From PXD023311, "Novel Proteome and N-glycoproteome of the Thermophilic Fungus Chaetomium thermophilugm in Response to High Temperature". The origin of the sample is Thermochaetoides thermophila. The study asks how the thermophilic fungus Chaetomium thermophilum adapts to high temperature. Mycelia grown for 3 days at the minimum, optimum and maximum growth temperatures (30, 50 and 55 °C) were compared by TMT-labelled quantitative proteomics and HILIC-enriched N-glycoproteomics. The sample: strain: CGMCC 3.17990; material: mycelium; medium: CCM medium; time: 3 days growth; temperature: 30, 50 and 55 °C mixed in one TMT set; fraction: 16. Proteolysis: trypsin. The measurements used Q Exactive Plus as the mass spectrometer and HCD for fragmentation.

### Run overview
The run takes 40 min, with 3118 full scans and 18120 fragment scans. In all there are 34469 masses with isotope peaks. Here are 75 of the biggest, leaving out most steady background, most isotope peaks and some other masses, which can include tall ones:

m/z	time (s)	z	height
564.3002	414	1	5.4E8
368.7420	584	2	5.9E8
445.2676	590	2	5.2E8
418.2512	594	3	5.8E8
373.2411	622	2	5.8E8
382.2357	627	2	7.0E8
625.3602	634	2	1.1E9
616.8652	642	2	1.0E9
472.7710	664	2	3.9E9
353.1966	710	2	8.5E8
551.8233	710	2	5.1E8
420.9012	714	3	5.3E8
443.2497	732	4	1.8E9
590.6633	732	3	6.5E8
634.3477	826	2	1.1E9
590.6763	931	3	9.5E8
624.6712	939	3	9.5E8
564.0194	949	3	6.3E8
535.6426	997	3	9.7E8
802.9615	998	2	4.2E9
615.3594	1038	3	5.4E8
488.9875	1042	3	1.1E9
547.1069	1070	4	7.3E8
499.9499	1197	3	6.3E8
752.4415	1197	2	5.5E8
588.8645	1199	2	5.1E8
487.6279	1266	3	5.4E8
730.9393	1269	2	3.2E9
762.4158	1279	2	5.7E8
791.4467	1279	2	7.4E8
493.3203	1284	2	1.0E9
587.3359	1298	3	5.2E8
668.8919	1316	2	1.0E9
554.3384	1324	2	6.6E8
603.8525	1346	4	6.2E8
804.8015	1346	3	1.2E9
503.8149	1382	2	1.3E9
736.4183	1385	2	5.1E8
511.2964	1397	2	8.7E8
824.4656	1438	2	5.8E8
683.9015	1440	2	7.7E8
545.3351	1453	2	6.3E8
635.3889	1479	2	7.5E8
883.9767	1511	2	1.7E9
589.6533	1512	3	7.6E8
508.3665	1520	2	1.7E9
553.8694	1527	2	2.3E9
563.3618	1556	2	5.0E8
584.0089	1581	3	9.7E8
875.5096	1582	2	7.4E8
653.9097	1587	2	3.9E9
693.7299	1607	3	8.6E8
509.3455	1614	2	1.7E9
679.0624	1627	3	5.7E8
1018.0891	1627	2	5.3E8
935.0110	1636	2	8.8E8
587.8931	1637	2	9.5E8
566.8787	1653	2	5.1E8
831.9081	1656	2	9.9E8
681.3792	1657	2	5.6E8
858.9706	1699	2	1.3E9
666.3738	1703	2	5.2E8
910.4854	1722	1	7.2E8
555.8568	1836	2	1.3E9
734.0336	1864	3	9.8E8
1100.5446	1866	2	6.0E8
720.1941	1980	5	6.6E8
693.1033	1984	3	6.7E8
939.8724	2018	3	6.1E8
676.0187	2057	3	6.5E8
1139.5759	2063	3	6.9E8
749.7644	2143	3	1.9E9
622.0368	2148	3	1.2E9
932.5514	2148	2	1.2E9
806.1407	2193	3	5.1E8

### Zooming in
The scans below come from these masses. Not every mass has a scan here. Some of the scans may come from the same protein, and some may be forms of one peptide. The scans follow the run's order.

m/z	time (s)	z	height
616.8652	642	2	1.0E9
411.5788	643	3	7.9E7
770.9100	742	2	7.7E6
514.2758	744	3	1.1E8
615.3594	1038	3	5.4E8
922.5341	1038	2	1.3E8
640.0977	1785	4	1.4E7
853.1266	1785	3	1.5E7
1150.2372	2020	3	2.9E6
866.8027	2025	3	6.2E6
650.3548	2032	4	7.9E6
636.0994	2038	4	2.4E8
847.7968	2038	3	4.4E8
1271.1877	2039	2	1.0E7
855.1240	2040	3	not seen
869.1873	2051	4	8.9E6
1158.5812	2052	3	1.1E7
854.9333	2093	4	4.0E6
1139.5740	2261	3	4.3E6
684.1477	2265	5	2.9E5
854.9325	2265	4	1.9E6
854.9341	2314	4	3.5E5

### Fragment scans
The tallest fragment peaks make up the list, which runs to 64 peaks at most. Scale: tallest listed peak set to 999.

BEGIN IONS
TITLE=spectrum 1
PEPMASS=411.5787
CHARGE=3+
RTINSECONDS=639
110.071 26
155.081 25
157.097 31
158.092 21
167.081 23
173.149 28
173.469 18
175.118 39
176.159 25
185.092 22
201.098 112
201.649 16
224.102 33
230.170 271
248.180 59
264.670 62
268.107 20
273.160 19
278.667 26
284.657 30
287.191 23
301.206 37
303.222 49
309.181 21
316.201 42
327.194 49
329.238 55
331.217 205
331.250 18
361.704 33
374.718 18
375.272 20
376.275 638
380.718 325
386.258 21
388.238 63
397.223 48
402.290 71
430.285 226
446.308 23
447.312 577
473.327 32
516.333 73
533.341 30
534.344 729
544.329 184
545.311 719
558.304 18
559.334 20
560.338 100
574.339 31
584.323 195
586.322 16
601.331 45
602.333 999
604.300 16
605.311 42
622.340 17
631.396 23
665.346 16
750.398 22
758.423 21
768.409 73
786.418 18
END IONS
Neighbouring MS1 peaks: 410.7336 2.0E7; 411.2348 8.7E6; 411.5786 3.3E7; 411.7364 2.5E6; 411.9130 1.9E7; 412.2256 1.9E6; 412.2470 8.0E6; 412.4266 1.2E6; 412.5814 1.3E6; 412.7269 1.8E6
Peaks accounted for: 376.275 is y1+, 447.312 is y2+, 534.344 is y3+, 631.396 is y4+, 316.201 is y4++, 331.217 is b1+, 430.285 is b2+, 545.311 is b3+, 602.333 is b4+, 786.418 is b6+, 516.333 is y3-H2O+, 584.323 is b4-H2O+, 768.409 is b6-H2O+, 303.222 is a1+, 402.290 is a2+, 574.339 is a4+, 758.423 is a6+, 155.081 is internal-GP, 157.097 is internal-PS-CO, 167.081 is internal-PS-H2O, 185.092 is internal-PS, 230.170 is intact tag
Assignment: [TMT6plex]-TVDGPSAK[TMT6plex] 99%

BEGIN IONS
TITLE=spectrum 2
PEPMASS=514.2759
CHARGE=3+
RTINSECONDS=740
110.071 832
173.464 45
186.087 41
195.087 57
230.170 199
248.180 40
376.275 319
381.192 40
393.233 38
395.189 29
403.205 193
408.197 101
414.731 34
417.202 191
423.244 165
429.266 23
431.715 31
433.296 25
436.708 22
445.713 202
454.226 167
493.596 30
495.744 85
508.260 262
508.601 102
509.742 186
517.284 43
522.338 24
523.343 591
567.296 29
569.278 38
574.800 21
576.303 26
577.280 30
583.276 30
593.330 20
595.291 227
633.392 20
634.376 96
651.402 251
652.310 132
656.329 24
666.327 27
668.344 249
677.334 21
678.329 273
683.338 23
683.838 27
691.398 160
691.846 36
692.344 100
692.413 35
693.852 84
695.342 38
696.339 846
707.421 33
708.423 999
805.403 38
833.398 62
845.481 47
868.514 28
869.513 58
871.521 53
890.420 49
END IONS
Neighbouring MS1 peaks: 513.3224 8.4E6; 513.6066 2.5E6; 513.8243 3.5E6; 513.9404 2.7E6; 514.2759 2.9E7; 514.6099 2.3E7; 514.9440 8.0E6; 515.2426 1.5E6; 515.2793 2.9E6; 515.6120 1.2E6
Peaks accounted for: 376.275 is y1+, 523.343 is y2+, 651.402 is y3+, 708.423 is y4+, 845.481 is y5+, 423.244 is y5++, 517.284 is y7++, 574.800 is y8++, 393.233 is b1+, 508.260 is b2+, 595.291 is b3+, 696.339 is b4+, 833.398 is b5+, 417.202 is b5++, 890.420 is b6+, 445.713 is b6++, 509.742 is b7++, 583.276 is b8++, 633.392 is y3-H2O+, 634.376 is y3-NH3+, 691.398 is y4-NH3+, 414.731 is y5-NH3++, 577.280 is b3-H2O+, 678.329 is b4-H2O+, 408.197 is b5-H2O++, 436.708 is b6-H2O++, 567.296 is a3+, 668.344 is a4+, 805.403 is a5+, 508.601 is precursor-NH3+++, 186.087 is internal-GQ, 195.087 is internal-HG, 110.071 is H immonium, 230.170 is intact tag
Assignment: [TMT6plex]-YDSTHGQFK[TMT6plex] 99%

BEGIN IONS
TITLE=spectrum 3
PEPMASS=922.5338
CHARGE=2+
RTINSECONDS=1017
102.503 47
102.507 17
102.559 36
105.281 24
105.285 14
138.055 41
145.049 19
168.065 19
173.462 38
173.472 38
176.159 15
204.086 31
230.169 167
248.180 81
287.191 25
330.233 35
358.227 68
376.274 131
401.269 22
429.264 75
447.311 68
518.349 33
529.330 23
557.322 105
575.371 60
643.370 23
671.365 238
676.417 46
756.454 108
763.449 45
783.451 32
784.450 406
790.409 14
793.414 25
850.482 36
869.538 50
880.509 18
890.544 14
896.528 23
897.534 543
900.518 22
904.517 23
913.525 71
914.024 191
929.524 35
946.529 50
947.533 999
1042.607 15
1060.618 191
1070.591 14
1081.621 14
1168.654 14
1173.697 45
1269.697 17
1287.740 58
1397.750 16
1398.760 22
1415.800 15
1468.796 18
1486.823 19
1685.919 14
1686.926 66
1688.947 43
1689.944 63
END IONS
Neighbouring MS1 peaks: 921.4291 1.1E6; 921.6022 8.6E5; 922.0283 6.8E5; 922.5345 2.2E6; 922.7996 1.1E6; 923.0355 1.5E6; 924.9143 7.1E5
Peaks accounted for: 376.274 is y1+, 447.311 is y2+, 518.349 is y3+, 575.371 is y4+, 676.417 is y5+, 763.449 is y6+, 850.482 is y7+, 947.533 is y8+, 1060.618 is y9+, 1173.697 is y10+, 1287.740 is y11+, 1415.800 is y12+, 287.191 is b1+, 358.227 is b2+, 429.264 is b3+, 557.322 is b4+, 671.365 is b5+, 784.450 is b6+, 897.534 is b7+, 1081.621 is b9+, 1168.654 is b10+, 1269.697 is b11+, 1397.750 is b13+, 1468.796 is b14+, 929.524 is y8-H2O+, 1042.607 is y9-H2O+, 880.509 is b7-NH3+, 330.233 is a2+, 401.269 is a3+, 529.330 is a4+, 643.370 is a5+, 756.454 is a6+, 869.538 is a7+, 913.525 is precursor-H2O++, 914.024 is precursor-NH3++, 230.169 is intact tag, 1398.760 is b13+ isotope
Assignment: [TMT6plex]-GAAQNIIPSSTGAAK[TMT6plex] 99%

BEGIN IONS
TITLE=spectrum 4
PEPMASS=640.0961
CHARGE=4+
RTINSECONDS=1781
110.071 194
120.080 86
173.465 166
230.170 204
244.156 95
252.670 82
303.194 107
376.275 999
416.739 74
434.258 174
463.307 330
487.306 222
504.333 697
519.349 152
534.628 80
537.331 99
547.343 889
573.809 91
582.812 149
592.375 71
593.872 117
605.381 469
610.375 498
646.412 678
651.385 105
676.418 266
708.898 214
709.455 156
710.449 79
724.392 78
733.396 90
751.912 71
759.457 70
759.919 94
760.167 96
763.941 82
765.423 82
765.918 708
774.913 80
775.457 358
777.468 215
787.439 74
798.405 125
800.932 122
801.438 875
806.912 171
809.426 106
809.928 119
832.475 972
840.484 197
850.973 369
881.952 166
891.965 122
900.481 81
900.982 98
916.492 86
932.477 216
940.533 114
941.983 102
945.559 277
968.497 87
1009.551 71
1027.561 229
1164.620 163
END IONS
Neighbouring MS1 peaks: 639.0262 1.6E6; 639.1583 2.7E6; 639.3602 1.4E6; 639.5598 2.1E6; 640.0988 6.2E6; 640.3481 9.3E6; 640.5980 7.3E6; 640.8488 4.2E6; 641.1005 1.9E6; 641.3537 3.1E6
Peaks accounted for: 376.275 is y1+, 504.333 is y2+, 252.670 is y2++, 605.381 is y3+, 303.194 is y3++, 676.418 is y4+, 777.468 is y5+, 940.533 is y6+, 1027.561 is y7+, 1164.620 is y8+, 582.812 is y8++, 733.396 is y11++, 806.912 is y12++, 891.965 is y14++, 434.258 is b2+, 547.343 is b3+, 646.412 is b4+, 775.457 is b5+, 832.475 is b6+, 945.559 is b7+, 765.918 is b12++, 809.426 is b13++, 487.306 is y2-NH3+, 244.156 is y2-NH3++, 759.457 is y5-H2O+, 1009.551 is y7-H2O+, 573.809 is y8-H2O++, 724.392 is y11-H2O++, 774.913 is y12-CH4SO++, 798.405 is y12-NH3++, 881.952 is b14-H2O++, 932.477 is b15-H2O++, 519.349 is a3+, 110.071 is H immonium, 120.080 is F immonium, 230.170 is intact tag, 809.928 is b13++ isotope
Assignment: [TMT6plex]-FGIVEGLM[Oxidation]TTVHSYTATQK[TMT6plex] 99%

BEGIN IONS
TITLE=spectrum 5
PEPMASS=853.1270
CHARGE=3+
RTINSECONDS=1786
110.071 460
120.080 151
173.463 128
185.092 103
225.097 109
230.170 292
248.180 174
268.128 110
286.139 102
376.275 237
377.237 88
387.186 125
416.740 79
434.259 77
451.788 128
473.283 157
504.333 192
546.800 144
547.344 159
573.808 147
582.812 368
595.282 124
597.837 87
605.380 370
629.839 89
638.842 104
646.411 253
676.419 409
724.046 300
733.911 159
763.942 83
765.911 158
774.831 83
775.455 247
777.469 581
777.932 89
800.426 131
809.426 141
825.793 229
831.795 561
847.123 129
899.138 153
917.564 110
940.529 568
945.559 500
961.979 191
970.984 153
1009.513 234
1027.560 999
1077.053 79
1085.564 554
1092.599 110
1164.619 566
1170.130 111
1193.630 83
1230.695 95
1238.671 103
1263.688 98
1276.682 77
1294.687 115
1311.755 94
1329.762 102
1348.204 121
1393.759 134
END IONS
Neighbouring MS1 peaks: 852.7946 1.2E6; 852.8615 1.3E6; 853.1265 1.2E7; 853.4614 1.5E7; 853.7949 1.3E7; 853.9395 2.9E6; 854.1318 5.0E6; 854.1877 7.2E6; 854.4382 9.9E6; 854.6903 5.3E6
Same neutral mass as scan 4, at another charge and at about the same time. Recurring here: scan 4's y2+, y3+, y4+, y5+, y6+, y7+, y8+ and y8++.
Peaks accounted for: 376.275 is y1+, 504.333 is y2+, 605.380 is y3+, 676.419 is y4+, 777.469 is y5+, 940.529 is y6+, 1027.560 is y7+, 1164.619 is y8+, 582.812 is y8++, 1263.688 is y9+, 377.237 is b1+, 434.259 is b2+, 547.344 is b3+, 646.411 is b4+, 775.455 is b5+, 945.559 is b7+, 1092.599 is b8+, 1193.630 is b9+, 1294.687 is b10+, 1393.759 is b11+, 765.911 is b12++, 809.426 is b13++, 573.808 is y8-H2O++, 1230.695 is b10-CH4SO+, 1276.682 is b10-H2O+, 1329.762 is b11-CH4SO+, 800.426 is b13-H2O++, 917.564 is a7+, 831.795 is precursor-CH4SO+++, 847.123 is precursor-H2O+++, 225.097 is internal-HS, 268.128 is internal-VEG-H2O, 286.139 is internal-VEG, 110.071 is H immonium, 120.080 is F immonium, 230.170 is intact tag
Assignment: [TMT6plex]-FGIVEGLM[Oxidation]TTVHSYTATQK[TMT6plex] 99%

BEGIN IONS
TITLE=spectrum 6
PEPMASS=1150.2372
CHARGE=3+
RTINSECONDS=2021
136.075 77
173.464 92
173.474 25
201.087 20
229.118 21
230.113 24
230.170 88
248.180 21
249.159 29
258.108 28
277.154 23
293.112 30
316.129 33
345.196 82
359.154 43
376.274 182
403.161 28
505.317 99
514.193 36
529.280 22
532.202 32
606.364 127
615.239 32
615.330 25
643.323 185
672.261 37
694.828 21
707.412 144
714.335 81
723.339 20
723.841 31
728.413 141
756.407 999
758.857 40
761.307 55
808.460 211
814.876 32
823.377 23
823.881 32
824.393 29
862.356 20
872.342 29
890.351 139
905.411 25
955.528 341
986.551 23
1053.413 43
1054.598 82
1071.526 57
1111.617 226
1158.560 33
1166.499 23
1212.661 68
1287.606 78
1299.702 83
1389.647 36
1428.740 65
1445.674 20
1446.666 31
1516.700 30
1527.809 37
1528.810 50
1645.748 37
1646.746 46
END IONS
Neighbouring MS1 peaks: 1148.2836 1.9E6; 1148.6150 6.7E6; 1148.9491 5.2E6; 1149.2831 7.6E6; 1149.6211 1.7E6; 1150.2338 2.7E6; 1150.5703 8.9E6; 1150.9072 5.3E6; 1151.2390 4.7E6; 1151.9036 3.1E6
Peaks accounted for: 376.274 is y1+, 505.317 is y2+, 606.364 is y3+, 707.412 is y4+, 808.460 is y5+, 955.528 is y6+, 1054.598 is y7+, 1111.617 is y8+, 1212.661 is y9+, 1299.702 is y10+, 1428.740 is y11+, 1527.809 is y12+, 345.196 is b1+, 529.280 is b3+, 643.323 is b4+, 756.407 is b5+, 1071.526 is b7+, 1158.560 is b8+, 1287.606 is b9+, 1445.674 is b11+, 1516.700 is b12+, 1645.748 is b13+, 615.330 is a4+, 728.413 is a5+, 201.087 is internal-AE, 229.118 is internal-VE, 230.113 is internal-TGA, 249.159 is internal-YI-CO, 258.108 is internal-GAE, 277.154 is internal-YI, 293.112 is internal-EY, 316.129 is internal-PW[Dioxidation], 359.154 is internal-ETGA, 403.161 is internal-PW[Dioxidation]S, 532.202 is internal-PW[Dioxidation]SE, 136.075 is Y immonium, 230.170 is intact tag, 1446.666 is b11+ isotope, 1528.810 is y12+ isotope, 1646.746 is b13+ isotope
Assignment: [TMT6plex]-DPSNIPW[Dioxidation]SETGAEYIVESTGVFTTTEK[TMT6plex] 90%

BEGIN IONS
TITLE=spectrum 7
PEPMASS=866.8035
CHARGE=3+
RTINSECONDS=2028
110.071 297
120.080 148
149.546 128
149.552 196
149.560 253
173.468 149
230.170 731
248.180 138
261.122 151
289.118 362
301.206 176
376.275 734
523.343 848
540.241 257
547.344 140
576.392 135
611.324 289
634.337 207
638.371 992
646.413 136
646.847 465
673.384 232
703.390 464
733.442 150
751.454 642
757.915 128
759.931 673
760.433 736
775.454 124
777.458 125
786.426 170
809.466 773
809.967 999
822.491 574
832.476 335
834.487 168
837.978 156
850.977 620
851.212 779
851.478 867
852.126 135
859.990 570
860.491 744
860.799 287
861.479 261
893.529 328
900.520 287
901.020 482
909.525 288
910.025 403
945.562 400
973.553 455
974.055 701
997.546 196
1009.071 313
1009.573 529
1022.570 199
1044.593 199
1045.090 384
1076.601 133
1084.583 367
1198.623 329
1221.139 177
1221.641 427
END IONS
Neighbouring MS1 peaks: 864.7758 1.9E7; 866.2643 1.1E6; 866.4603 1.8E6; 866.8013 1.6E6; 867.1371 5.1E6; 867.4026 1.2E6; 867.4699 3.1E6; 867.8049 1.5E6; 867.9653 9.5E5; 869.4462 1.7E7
Peaks accounted for: none
Assignment: none found

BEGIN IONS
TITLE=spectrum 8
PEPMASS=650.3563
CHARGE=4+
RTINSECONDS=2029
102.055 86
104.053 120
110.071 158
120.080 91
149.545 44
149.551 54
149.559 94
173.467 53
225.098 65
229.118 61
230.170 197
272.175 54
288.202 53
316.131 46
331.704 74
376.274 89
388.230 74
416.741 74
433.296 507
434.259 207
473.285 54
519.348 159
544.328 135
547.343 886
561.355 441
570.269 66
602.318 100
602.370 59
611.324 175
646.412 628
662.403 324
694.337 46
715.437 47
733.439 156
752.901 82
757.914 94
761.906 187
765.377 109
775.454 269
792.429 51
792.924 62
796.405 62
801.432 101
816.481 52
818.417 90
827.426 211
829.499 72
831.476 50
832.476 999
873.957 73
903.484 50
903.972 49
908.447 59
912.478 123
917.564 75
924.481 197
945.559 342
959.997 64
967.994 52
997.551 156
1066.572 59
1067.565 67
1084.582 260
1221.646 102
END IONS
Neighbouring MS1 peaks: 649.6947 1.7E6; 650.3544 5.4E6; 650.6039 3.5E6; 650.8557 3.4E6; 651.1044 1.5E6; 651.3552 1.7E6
Peaks accounted for: none
Assignment: unassigned

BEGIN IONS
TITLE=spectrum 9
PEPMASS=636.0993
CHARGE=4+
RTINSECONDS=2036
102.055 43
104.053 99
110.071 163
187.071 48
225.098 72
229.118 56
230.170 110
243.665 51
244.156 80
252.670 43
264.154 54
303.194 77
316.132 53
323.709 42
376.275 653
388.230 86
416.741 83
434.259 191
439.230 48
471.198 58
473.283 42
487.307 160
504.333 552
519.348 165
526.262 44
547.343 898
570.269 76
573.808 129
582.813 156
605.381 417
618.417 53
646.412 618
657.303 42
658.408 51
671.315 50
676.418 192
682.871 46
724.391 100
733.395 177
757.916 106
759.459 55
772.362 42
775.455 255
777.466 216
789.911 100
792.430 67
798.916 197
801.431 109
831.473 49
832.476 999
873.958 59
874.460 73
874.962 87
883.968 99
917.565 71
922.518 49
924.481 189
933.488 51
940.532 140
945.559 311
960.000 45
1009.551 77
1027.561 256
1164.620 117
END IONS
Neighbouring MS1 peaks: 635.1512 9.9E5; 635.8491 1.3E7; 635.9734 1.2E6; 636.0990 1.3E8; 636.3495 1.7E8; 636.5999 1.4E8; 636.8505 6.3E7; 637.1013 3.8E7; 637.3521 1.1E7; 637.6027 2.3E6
Against scan 4, the neutral mass is about 15.99 Da lighter. The peaks in common include scan 4's y3++, y4+, y5+, y6+, y7+, y8+, y8++ and y11++. Shifted by that mass, divided by the ion's charge: scan 4's b12++ to 757.916, b13++ to 801.431, y12++ to 798.916, y14++ to 883.968.
Peaks accounted for: 376.275 is y1+, 504.333 is y2+, 252.670 is y2++, 605.381 is y3+, 303.194 is y3++, 676.418 is y4+, 777.466 is y5+, 940.532 is y6+, 1027.561 is y7+, 1164.620 is y8+, 582.813 is y8++, 682.871 is y10++, 733.395 is y11++, 798.916 is y12++, 883.968 is y14++, 434.259 is b2+, 547.343 is b3+, 646.412 is b4+, 775.455 is b5+, 832.476 is b6+, 945.559 is b7+, 757.916 is b12++, 801.431 is b13++, 933.488 is b15++, 487.307 is y2-NH3+, 244.156 is y2-NH3++, 658.408 is y4-H2O+, 759.459 is y5-H2O+, 922.518 is y6-H2O+, 1009.551 is y7-H2O+, 573.808 is y8-H2O++, 724.391 is y11-H2O++, 789.911 is y12-H2O++, 874.962 is y14-H2O++, 792.430 is b13-H2O++, 873.958 is b14-H2O++, 924.481 is b15-H2O++, 960.000 is b16-H2O++, 519.348 is a3+, 618.417 is a4+, 917.565 is a7+, 187.071 is internal-EG, 225.098 is internal-HS, 229.118 is internal-VE, 439.230 is internal-TTVH, 102.055 is E immonium, 104.053 is M immonium, 110.071 is H immonium, 230.170 is intact tag, 874.460 is b14-H2O++ isotope
Assignment: [TMT6plex]-FGIVEGLMTTVHSYTATQK[TMT6plex] 99%

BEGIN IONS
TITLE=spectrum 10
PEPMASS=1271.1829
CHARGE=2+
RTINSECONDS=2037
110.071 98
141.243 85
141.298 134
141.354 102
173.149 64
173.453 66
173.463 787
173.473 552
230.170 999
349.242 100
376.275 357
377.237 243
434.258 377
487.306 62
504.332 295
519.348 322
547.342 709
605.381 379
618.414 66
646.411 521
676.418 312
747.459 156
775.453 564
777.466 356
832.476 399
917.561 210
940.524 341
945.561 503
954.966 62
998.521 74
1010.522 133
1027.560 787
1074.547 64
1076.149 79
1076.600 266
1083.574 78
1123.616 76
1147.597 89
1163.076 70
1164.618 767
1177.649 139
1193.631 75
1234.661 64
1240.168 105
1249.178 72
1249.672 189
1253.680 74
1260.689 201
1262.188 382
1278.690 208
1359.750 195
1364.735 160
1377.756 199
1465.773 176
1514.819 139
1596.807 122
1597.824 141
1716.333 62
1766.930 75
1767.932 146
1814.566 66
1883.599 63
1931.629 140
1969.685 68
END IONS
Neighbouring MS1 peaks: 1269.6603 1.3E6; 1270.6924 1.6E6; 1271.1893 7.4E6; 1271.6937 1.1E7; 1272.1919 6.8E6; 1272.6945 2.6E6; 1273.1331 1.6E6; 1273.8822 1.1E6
Same neutral mass as scan 9, in a different charge state and at about the same time. Recurring here: that scan's y1+, y2+, y3+, y4+, y5+, y6+, y7+ and y8+.
Peaks accounted for: 376.275 is y1+, 504.332 is y2+, 605.381 is y3+, 676.418 is y4+, 777.466 is y5+, 940.524 is y6+, 1027.560 is y7+, 1164.618 is y8+, 1364.735 is y10+, 1465.773 is y11+, 1596.807 is y12+, 1766.930 is y14+, 377.237 is b1+, 434.258 is b2+, 547.342 is b3+, 646.411 is b4+, 775.453 is b5+, 832.476 is b6+, 945.561 is b7+, 1076.600 is b8+, 1177.649 is b9+, 1278.690 is b10+, 1377.756 is b11+, 1514.819 is b12+, 487.306 is y2-NH3+, 1147.597 is y8-NH3+, 1260.689 is b10-H2O+, 1359.750 is b11-H2O+, 1074.547 is b18-H2O++, 349.242 is a1+, 519.348 is a3+, 618.414 is a4+, 747.459 is a5+, 917.561 is a7+, 1262.188 is precursor-H2O++, 110.071 is H immonium, 230.170 is intact tag, 1597.824 is y12+ isotope, 1767.932 is y14+ isotope
Assignment: [TMT6plex]-FGIVEGLMTTVHSYTATQK[TMT6plex] 90%

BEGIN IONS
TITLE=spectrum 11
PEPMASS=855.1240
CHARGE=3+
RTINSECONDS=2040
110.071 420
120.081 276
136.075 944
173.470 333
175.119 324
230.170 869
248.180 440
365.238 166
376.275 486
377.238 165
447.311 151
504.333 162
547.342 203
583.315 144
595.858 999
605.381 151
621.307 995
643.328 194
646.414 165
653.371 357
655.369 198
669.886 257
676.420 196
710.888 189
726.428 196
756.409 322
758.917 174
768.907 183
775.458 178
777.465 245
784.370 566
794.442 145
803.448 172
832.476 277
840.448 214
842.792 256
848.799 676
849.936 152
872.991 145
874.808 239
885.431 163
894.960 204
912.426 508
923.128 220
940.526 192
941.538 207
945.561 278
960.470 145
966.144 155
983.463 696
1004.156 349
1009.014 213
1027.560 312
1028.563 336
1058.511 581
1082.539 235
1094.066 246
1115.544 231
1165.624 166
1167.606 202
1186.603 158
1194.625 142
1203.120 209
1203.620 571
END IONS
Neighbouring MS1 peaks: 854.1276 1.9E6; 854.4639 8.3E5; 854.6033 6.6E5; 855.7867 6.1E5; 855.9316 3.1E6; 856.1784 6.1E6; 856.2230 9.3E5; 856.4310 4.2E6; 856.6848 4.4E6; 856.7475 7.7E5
Peaks accounted for: none
Assignment: not identified

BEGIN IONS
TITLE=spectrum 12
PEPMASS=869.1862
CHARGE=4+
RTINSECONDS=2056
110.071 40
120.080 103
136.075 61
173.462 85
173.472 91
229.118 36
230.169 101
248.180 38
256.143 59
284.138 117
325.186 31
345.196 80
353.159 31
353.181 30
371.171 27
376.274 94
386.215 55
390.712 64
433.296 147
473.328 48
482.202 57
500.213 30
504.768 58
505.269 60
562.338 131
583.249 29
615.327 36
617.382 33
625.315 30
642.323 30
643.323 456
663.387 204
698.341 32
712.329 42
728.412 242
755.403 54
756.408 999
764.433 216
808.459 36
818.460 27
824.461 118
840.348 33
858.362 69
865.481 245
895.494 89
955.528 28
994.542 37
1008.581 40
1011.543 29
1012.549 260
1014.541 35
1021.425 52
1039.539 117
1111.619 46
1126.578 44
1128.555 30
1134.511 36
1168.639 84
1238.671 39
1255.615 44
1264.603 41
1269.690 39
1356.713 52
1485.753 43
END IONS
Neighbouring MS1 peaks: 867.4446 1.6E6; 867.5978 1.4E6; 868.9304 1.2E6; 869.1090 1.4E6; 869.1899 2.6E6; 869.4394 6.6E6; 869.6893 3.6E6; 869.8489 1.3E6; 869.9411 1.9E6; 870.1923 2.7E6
Compared with scan 6, the neutral mass is about 25.03 Da heavier. Shared peaks include scan 6's b1+, b4+, b5+ and y1+.
Peaks accounted for: 376.274 is y1+, 562.338 is y2+, 663.387 is y3+, 764.433 is y4+, 865.481 is y5+, 1012.549 is y6+, 1111.619 is y7+, 1168.639 is y8+, 1269.690 is y9+, 1356.713 is y10+, 1485.753 is y11+, 345.196 is b1+, 643.323 is b4+, 756.408 is b5+, 1039.539 is b7+, 1126.578 is b8+, 1255.615 is b9+, 994.542 is y6-H2O+, 625.315 is b4-H2O+, 615.327 is a4+, 728.412 is a5+, 1011.543 is a7+, 229.118 is internal-VE, 256.143 is internal-PW-CO, 284.138 is internal-PW, 325.186 is internal-NIP, 353.159 is internal-PWS-H2O, 371.171 is internal-PWS, 500.213 is internal-PWSE, 120.080 is F immonium, 136.075 is Y immonium, 230.169 is intact tag
Assignment: [TMT6plex]-DPSNIPWSETGAEYIVESTGVFTTTE[Carbamidomethyl]K[TMT6plex] 90%

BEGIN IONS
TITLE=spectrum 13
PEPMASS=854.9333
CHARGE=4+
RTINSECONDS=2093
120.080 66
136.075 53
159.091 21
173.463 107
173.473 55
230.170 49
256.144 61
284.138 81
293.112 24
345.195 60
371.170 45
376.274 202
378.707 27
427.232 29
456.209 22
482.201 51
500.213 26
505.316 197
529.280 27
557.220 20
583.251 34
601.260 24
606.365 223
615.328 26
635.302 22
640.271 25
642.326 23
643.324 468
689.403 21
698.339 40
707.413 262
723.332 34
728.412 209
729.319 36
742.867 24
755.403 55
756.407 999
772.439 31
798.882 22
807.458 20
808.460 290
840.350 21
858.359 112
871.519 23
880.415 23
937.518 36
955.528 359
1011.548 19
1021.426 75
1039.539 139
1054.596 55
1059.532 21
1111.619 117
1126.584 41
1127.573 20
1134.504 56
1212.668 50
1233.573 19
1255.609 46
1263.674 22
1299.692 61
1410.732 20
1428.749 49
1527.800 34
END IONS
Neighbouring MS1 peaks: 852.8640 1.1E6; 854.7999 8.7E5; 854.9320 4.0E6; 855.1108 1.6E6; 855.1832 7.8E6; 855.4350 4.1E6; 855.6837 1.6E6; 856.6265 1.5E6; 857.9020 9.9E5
Against scan 12, the neutral mass is about 57.01 Da lighter. Shared peaks include that scan's b1+, b4+, b5+, b7+, b9+ and y1+. Moved by the same mass: scan 12's y2+ to 505.316, y3+ to 606.365, y4+ to 707.413, y5+ to 808.460, y6+ to 955.528.
Peaks accounted for: 376.274 is y1+, 505.316 is y2+, 606.365 is y3+, 707.413 is y4+, 808.460 is y5+, 955.528 is y6+, 1054.596 is y7+, 1111.619 is y8+, 1212.668 is y9+, 1299.692 is y10+, 1428.749 is y11+, 1527.800 is y12+, 345.195 is b1+, 529.280 is b3+, 643.324 is b4+, 756.407 is b5+, 1039.539 is b7+, 1255.609 is b9+, 689.403 is y4-H2O+, 937.518 is y6-H2O+, 1410.732 is y11-H2O+, 755.403 is y12-H2O++, 615.328 is a4+, 728.412 is a5+, 1011.548 is a7+, 256.144 is internal-PW-CO, 284.138 is internal-PW, 293.112 is internal-EY, 371.170 is internal-PWS, 500.213 is internal-PWSE, 601.260 is internal-PWSET, 120.080 is F immonium, 136.075 is Y immonium, 159.091 is W immonium, 230.170 is intact tag
Assignment: [TMT6plex]-DPSNIPWSETGAEYIVESTGVFTTTEK[TMT6plex] 99%

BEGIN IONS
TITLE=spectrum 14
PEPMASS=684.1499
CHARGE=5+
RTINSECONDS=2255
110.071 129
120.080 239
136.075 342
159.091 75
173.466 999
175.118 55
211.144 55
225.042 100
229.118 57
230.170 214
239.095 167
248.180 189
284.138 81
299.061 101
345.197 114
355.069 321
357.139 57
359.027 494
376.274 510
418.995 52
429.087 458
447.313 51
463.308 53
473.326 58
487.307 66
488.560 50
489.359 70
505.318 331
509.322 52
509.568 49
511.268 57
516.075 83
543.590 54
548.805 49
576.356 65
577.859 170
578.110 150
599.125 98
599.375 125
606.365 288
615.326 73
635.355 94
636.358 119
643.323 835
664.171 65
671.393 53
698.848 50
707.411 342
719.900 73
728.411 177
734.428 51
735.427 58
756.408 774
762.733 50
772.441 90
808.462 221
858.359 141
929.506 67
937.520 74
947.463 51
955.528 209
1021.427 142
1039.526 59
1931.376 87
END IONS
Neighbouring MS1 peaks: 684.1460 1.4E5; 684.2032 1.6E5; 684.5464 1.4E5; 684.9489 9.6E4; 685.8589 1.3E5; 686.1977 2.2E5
Same neutral mass as scan 13, at another charge, but 3 min later. Shared peaks include scan 13's b4+, b5+, y1+, y2+, y3+, y4+, y5+ and y6+.
Peaks accounted for: 376.274 is y1+, 505.318 is y2+, 606.365 is y3+, 707.411 is y4+, 808.462 is y5+, 955.528 is y6+, 345.197 is b1+, 643.323 is b4+, 756.408 is b5+, 487.307 is y2-H2O+, 937.520 is y6-H2O+, 511.268 is b3-H2O+, 615.326 is a4+, 728.411 is a5+, 211.144 is internal-IP, 229.118 is internal-VE, 284.138 is internal-PW, 120.080 is F immonium, 136.075 is Y immonium, 159.091 is W immonium, 230.170 is intact tag
Assignment: [TMT6plex]-DPSNIPWSETGAEYIVESTGVFTTTEK[TMT6plex] 90%

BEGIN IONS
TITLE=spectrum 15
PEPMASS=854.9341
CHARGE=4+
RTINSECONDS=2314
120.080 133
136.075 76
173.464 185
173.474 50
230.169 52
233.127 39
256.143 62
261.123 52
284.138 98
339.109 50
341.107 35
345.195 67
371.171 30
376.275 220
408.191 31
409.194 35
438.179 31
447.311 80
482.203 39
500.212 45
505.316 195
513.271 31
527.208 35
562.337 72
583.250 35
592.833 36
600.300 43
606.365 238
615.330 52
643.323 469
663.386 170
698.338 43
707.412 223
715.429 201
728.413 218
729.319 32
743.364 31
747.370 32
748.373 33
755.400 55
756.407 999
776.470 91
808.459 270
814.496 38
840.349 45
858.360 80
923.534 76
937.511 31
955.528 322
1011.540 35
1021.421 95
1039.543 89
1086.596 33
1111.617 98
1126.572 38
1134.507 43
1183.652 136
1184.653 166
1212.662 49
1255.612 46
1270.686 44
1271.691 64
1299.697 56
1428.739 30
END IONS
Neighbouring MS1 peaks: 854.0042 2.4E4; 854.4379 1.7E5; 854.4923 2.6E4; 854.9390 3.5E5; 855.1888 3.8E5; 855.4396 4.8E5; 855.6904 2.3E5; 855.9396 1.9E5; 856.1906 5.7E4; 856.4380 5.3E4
The same precursor as scan 13, but 4 min later. The peaks in common include that scan's y3+, y4+, y5+, y6+, y8+, y9+, y10+ and y11+.
Peaks accounted for: 376.275 is y1+, 505.316 is y2+, 606.365 is y3+, 707.412 is y4+, 808.459 is y5+, 955.528 is y6+, 1111.617 is y8+, 1212.662 is y9+, 1299.697 is y10+, 1428.739 is y11+, 345.195 is b1+, 643.323 is b4+, 756.407 is b5+, 1039.543 is b7+, 1126.572 is b8+, 1255.612 is b9+, 937.511 is y6-H2O+, 755.400 is y12-H2O++, 615.330 is a4+, 728.413 is a5+, 1011.540 is a7+, 256.143 is internal-PW-CO, 284.138 is internal-PW, 371.171 is internal-PWS, 500.212 is internal-PWSE, 120.080 is F immonium, 136.075 is Y immonium, 230.169 is intact tag
Assignment: [TMT6plex]-DPSNIPWSETGAEYIVESTGVFTTTEK[TMT6plex] 99%

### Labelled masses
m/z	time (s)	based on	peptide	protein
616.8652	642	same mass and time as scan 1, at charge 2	[TMT6plex]-TVDGPSAK[TMT6plex]	Glyceraldehyde-3-phosphate dehydrogenase (G0RXZ8)
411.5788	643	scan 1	[TMT6plex]-TVDGPSAK[TMT6plex]	Glyceraldehyde-3-phosphate dehydrogenase (G0RXZ8)
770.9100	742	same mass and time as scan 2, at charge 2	[TMT6plex]-YDSTHGQFK[TMT6plex]	Glyceraldehyde-3-phosphate dehydrogenase (G0RXZ8)
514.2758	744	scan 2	[TMT6plex]-YDSTHGQFK[TMT6plex]	Glyceraldehyde-3-phosphate dehydrogenase (G0RXZ8)
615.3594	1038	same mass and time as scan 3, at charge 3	[TMT6plex]-GAAQNIIPSSTGAAK[TMT6plex]	Glyceraldehyde-3-phosphate dehydrogenase (G0RXZ8)
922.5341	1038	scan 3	[TMT6plex]-GAAQNIIPSSTGAAK[TMT6plex]	Glyceraldehyde-3-phosphate dehydrogenase (G0RXZ8)
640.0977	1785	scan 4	[TMT6plex]-FGIVEGLM[Oxidation]TTVHSYTATQK[TMT6plex]	Glyceraldehyde-3-phosphate dehydrogenase (G0RXZ8)
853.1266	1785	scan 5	[TMT6plex]-FGIVEGLM[Oxidation]TTVHSYTATQK[TMT6plex]	Glyceraldehyde-3-phosphate dehydrogenase (G0RXZ8)
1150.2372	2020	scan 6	[TMT6plex]-DPSNIPW[Dioxidation]SETGAEYIVESTGVFTTTEK[TMT6plex]	Glyceraldehyde-3-phosphate dehydrogenase (G0RXZ8)
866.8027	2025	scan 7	unlabelled	-
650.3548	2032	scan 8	unlabelled	-
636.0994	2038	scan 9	[TMT6plex]-FGIVEGLMTTVHSYTATQK[TMT6plex]	Glyceraldehyde-3-phosphate dehydrogenase (G0RXZ8)
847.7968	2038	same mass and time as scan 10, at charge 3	[TMT6plex]-FGIVEGLMTTVHSYTATQK[TMT6plex]	Glyceraldehyde-3-phosphate dehydrogenase (G0RXZ8)
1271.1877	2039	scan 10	[TMT6plex]-FGIVEGLMTTVHSYTATQK[TMT6plex]	Glyceraldehyde-3-phosphate dehydrogenase (G0RXZ8)
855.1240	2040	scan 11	unlabelled	-
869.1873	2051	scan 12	[TMT6plex]-DPSNIPWSETGAEYIVESTGVFTTTE[Carbamidomethyl]K[TMT6plex]	Glyceraldehyde-3-phosphate dehydrogenase (G0RXZ8)
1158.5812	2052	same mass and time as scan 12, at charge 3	[TMT6plex]-DPSNIPWSETGAEYIVESTGVFTTTE[Carbamidomethyl]K[TMT6plex]	Glyceraldehyde-3-phosphate dehydrogenase (G0RXZ8)
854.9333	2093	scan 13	[TMT6plex]-DPSNIPWSETGAEYIVESTGVFTTTEK[TMT6plex]	Glyceraldehyde-3-phosphate dehydrogenase (G0RXZ8)
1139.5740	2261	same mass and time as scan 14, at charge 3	[TMT6plex]-DPSNIPWSETGAEYIVESTGVFTTTEK[TMT6plex]	Glyceraldehyde-3-phosphate dehydrogenase (G0RXZ8)
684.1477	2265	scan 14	[TMT6plex]-DPSNIPWSETGAEYIVESTGVFTTTEK[TMT6plex]	Glyceraldehyde-3-phosphate dehydrogenase (G0RXZ8)
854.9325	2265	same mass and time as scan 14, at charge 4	[TMT6plex]-DPSNIPWSETGAEYIVESTGVFTTTEK[TMT6plex]	Glyceraldehyde-3-phosphate dehydrogenase (G0RXZ8)
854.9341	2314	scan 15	[TMT6plex]-DPSNIPWSETGAEYIVESTGVFTTTEK[TMT6plex]	Glyceraldehyde-3-phosphate dehydrogenase (G0RXZ8)

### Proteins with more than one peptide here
- Scans 1, 2, 3, 4, 5, 6, 9, 10, 12, 13, 14 and 15: 5 peptides of Glyceraldehyde-3-phosphate dehydrogenase (CTHT_0004880, G0RXZ8, Chaetomium thermophilum). These scans cover residues 48-56, 80-106, 167-193 and 200-214 of its 338 residues.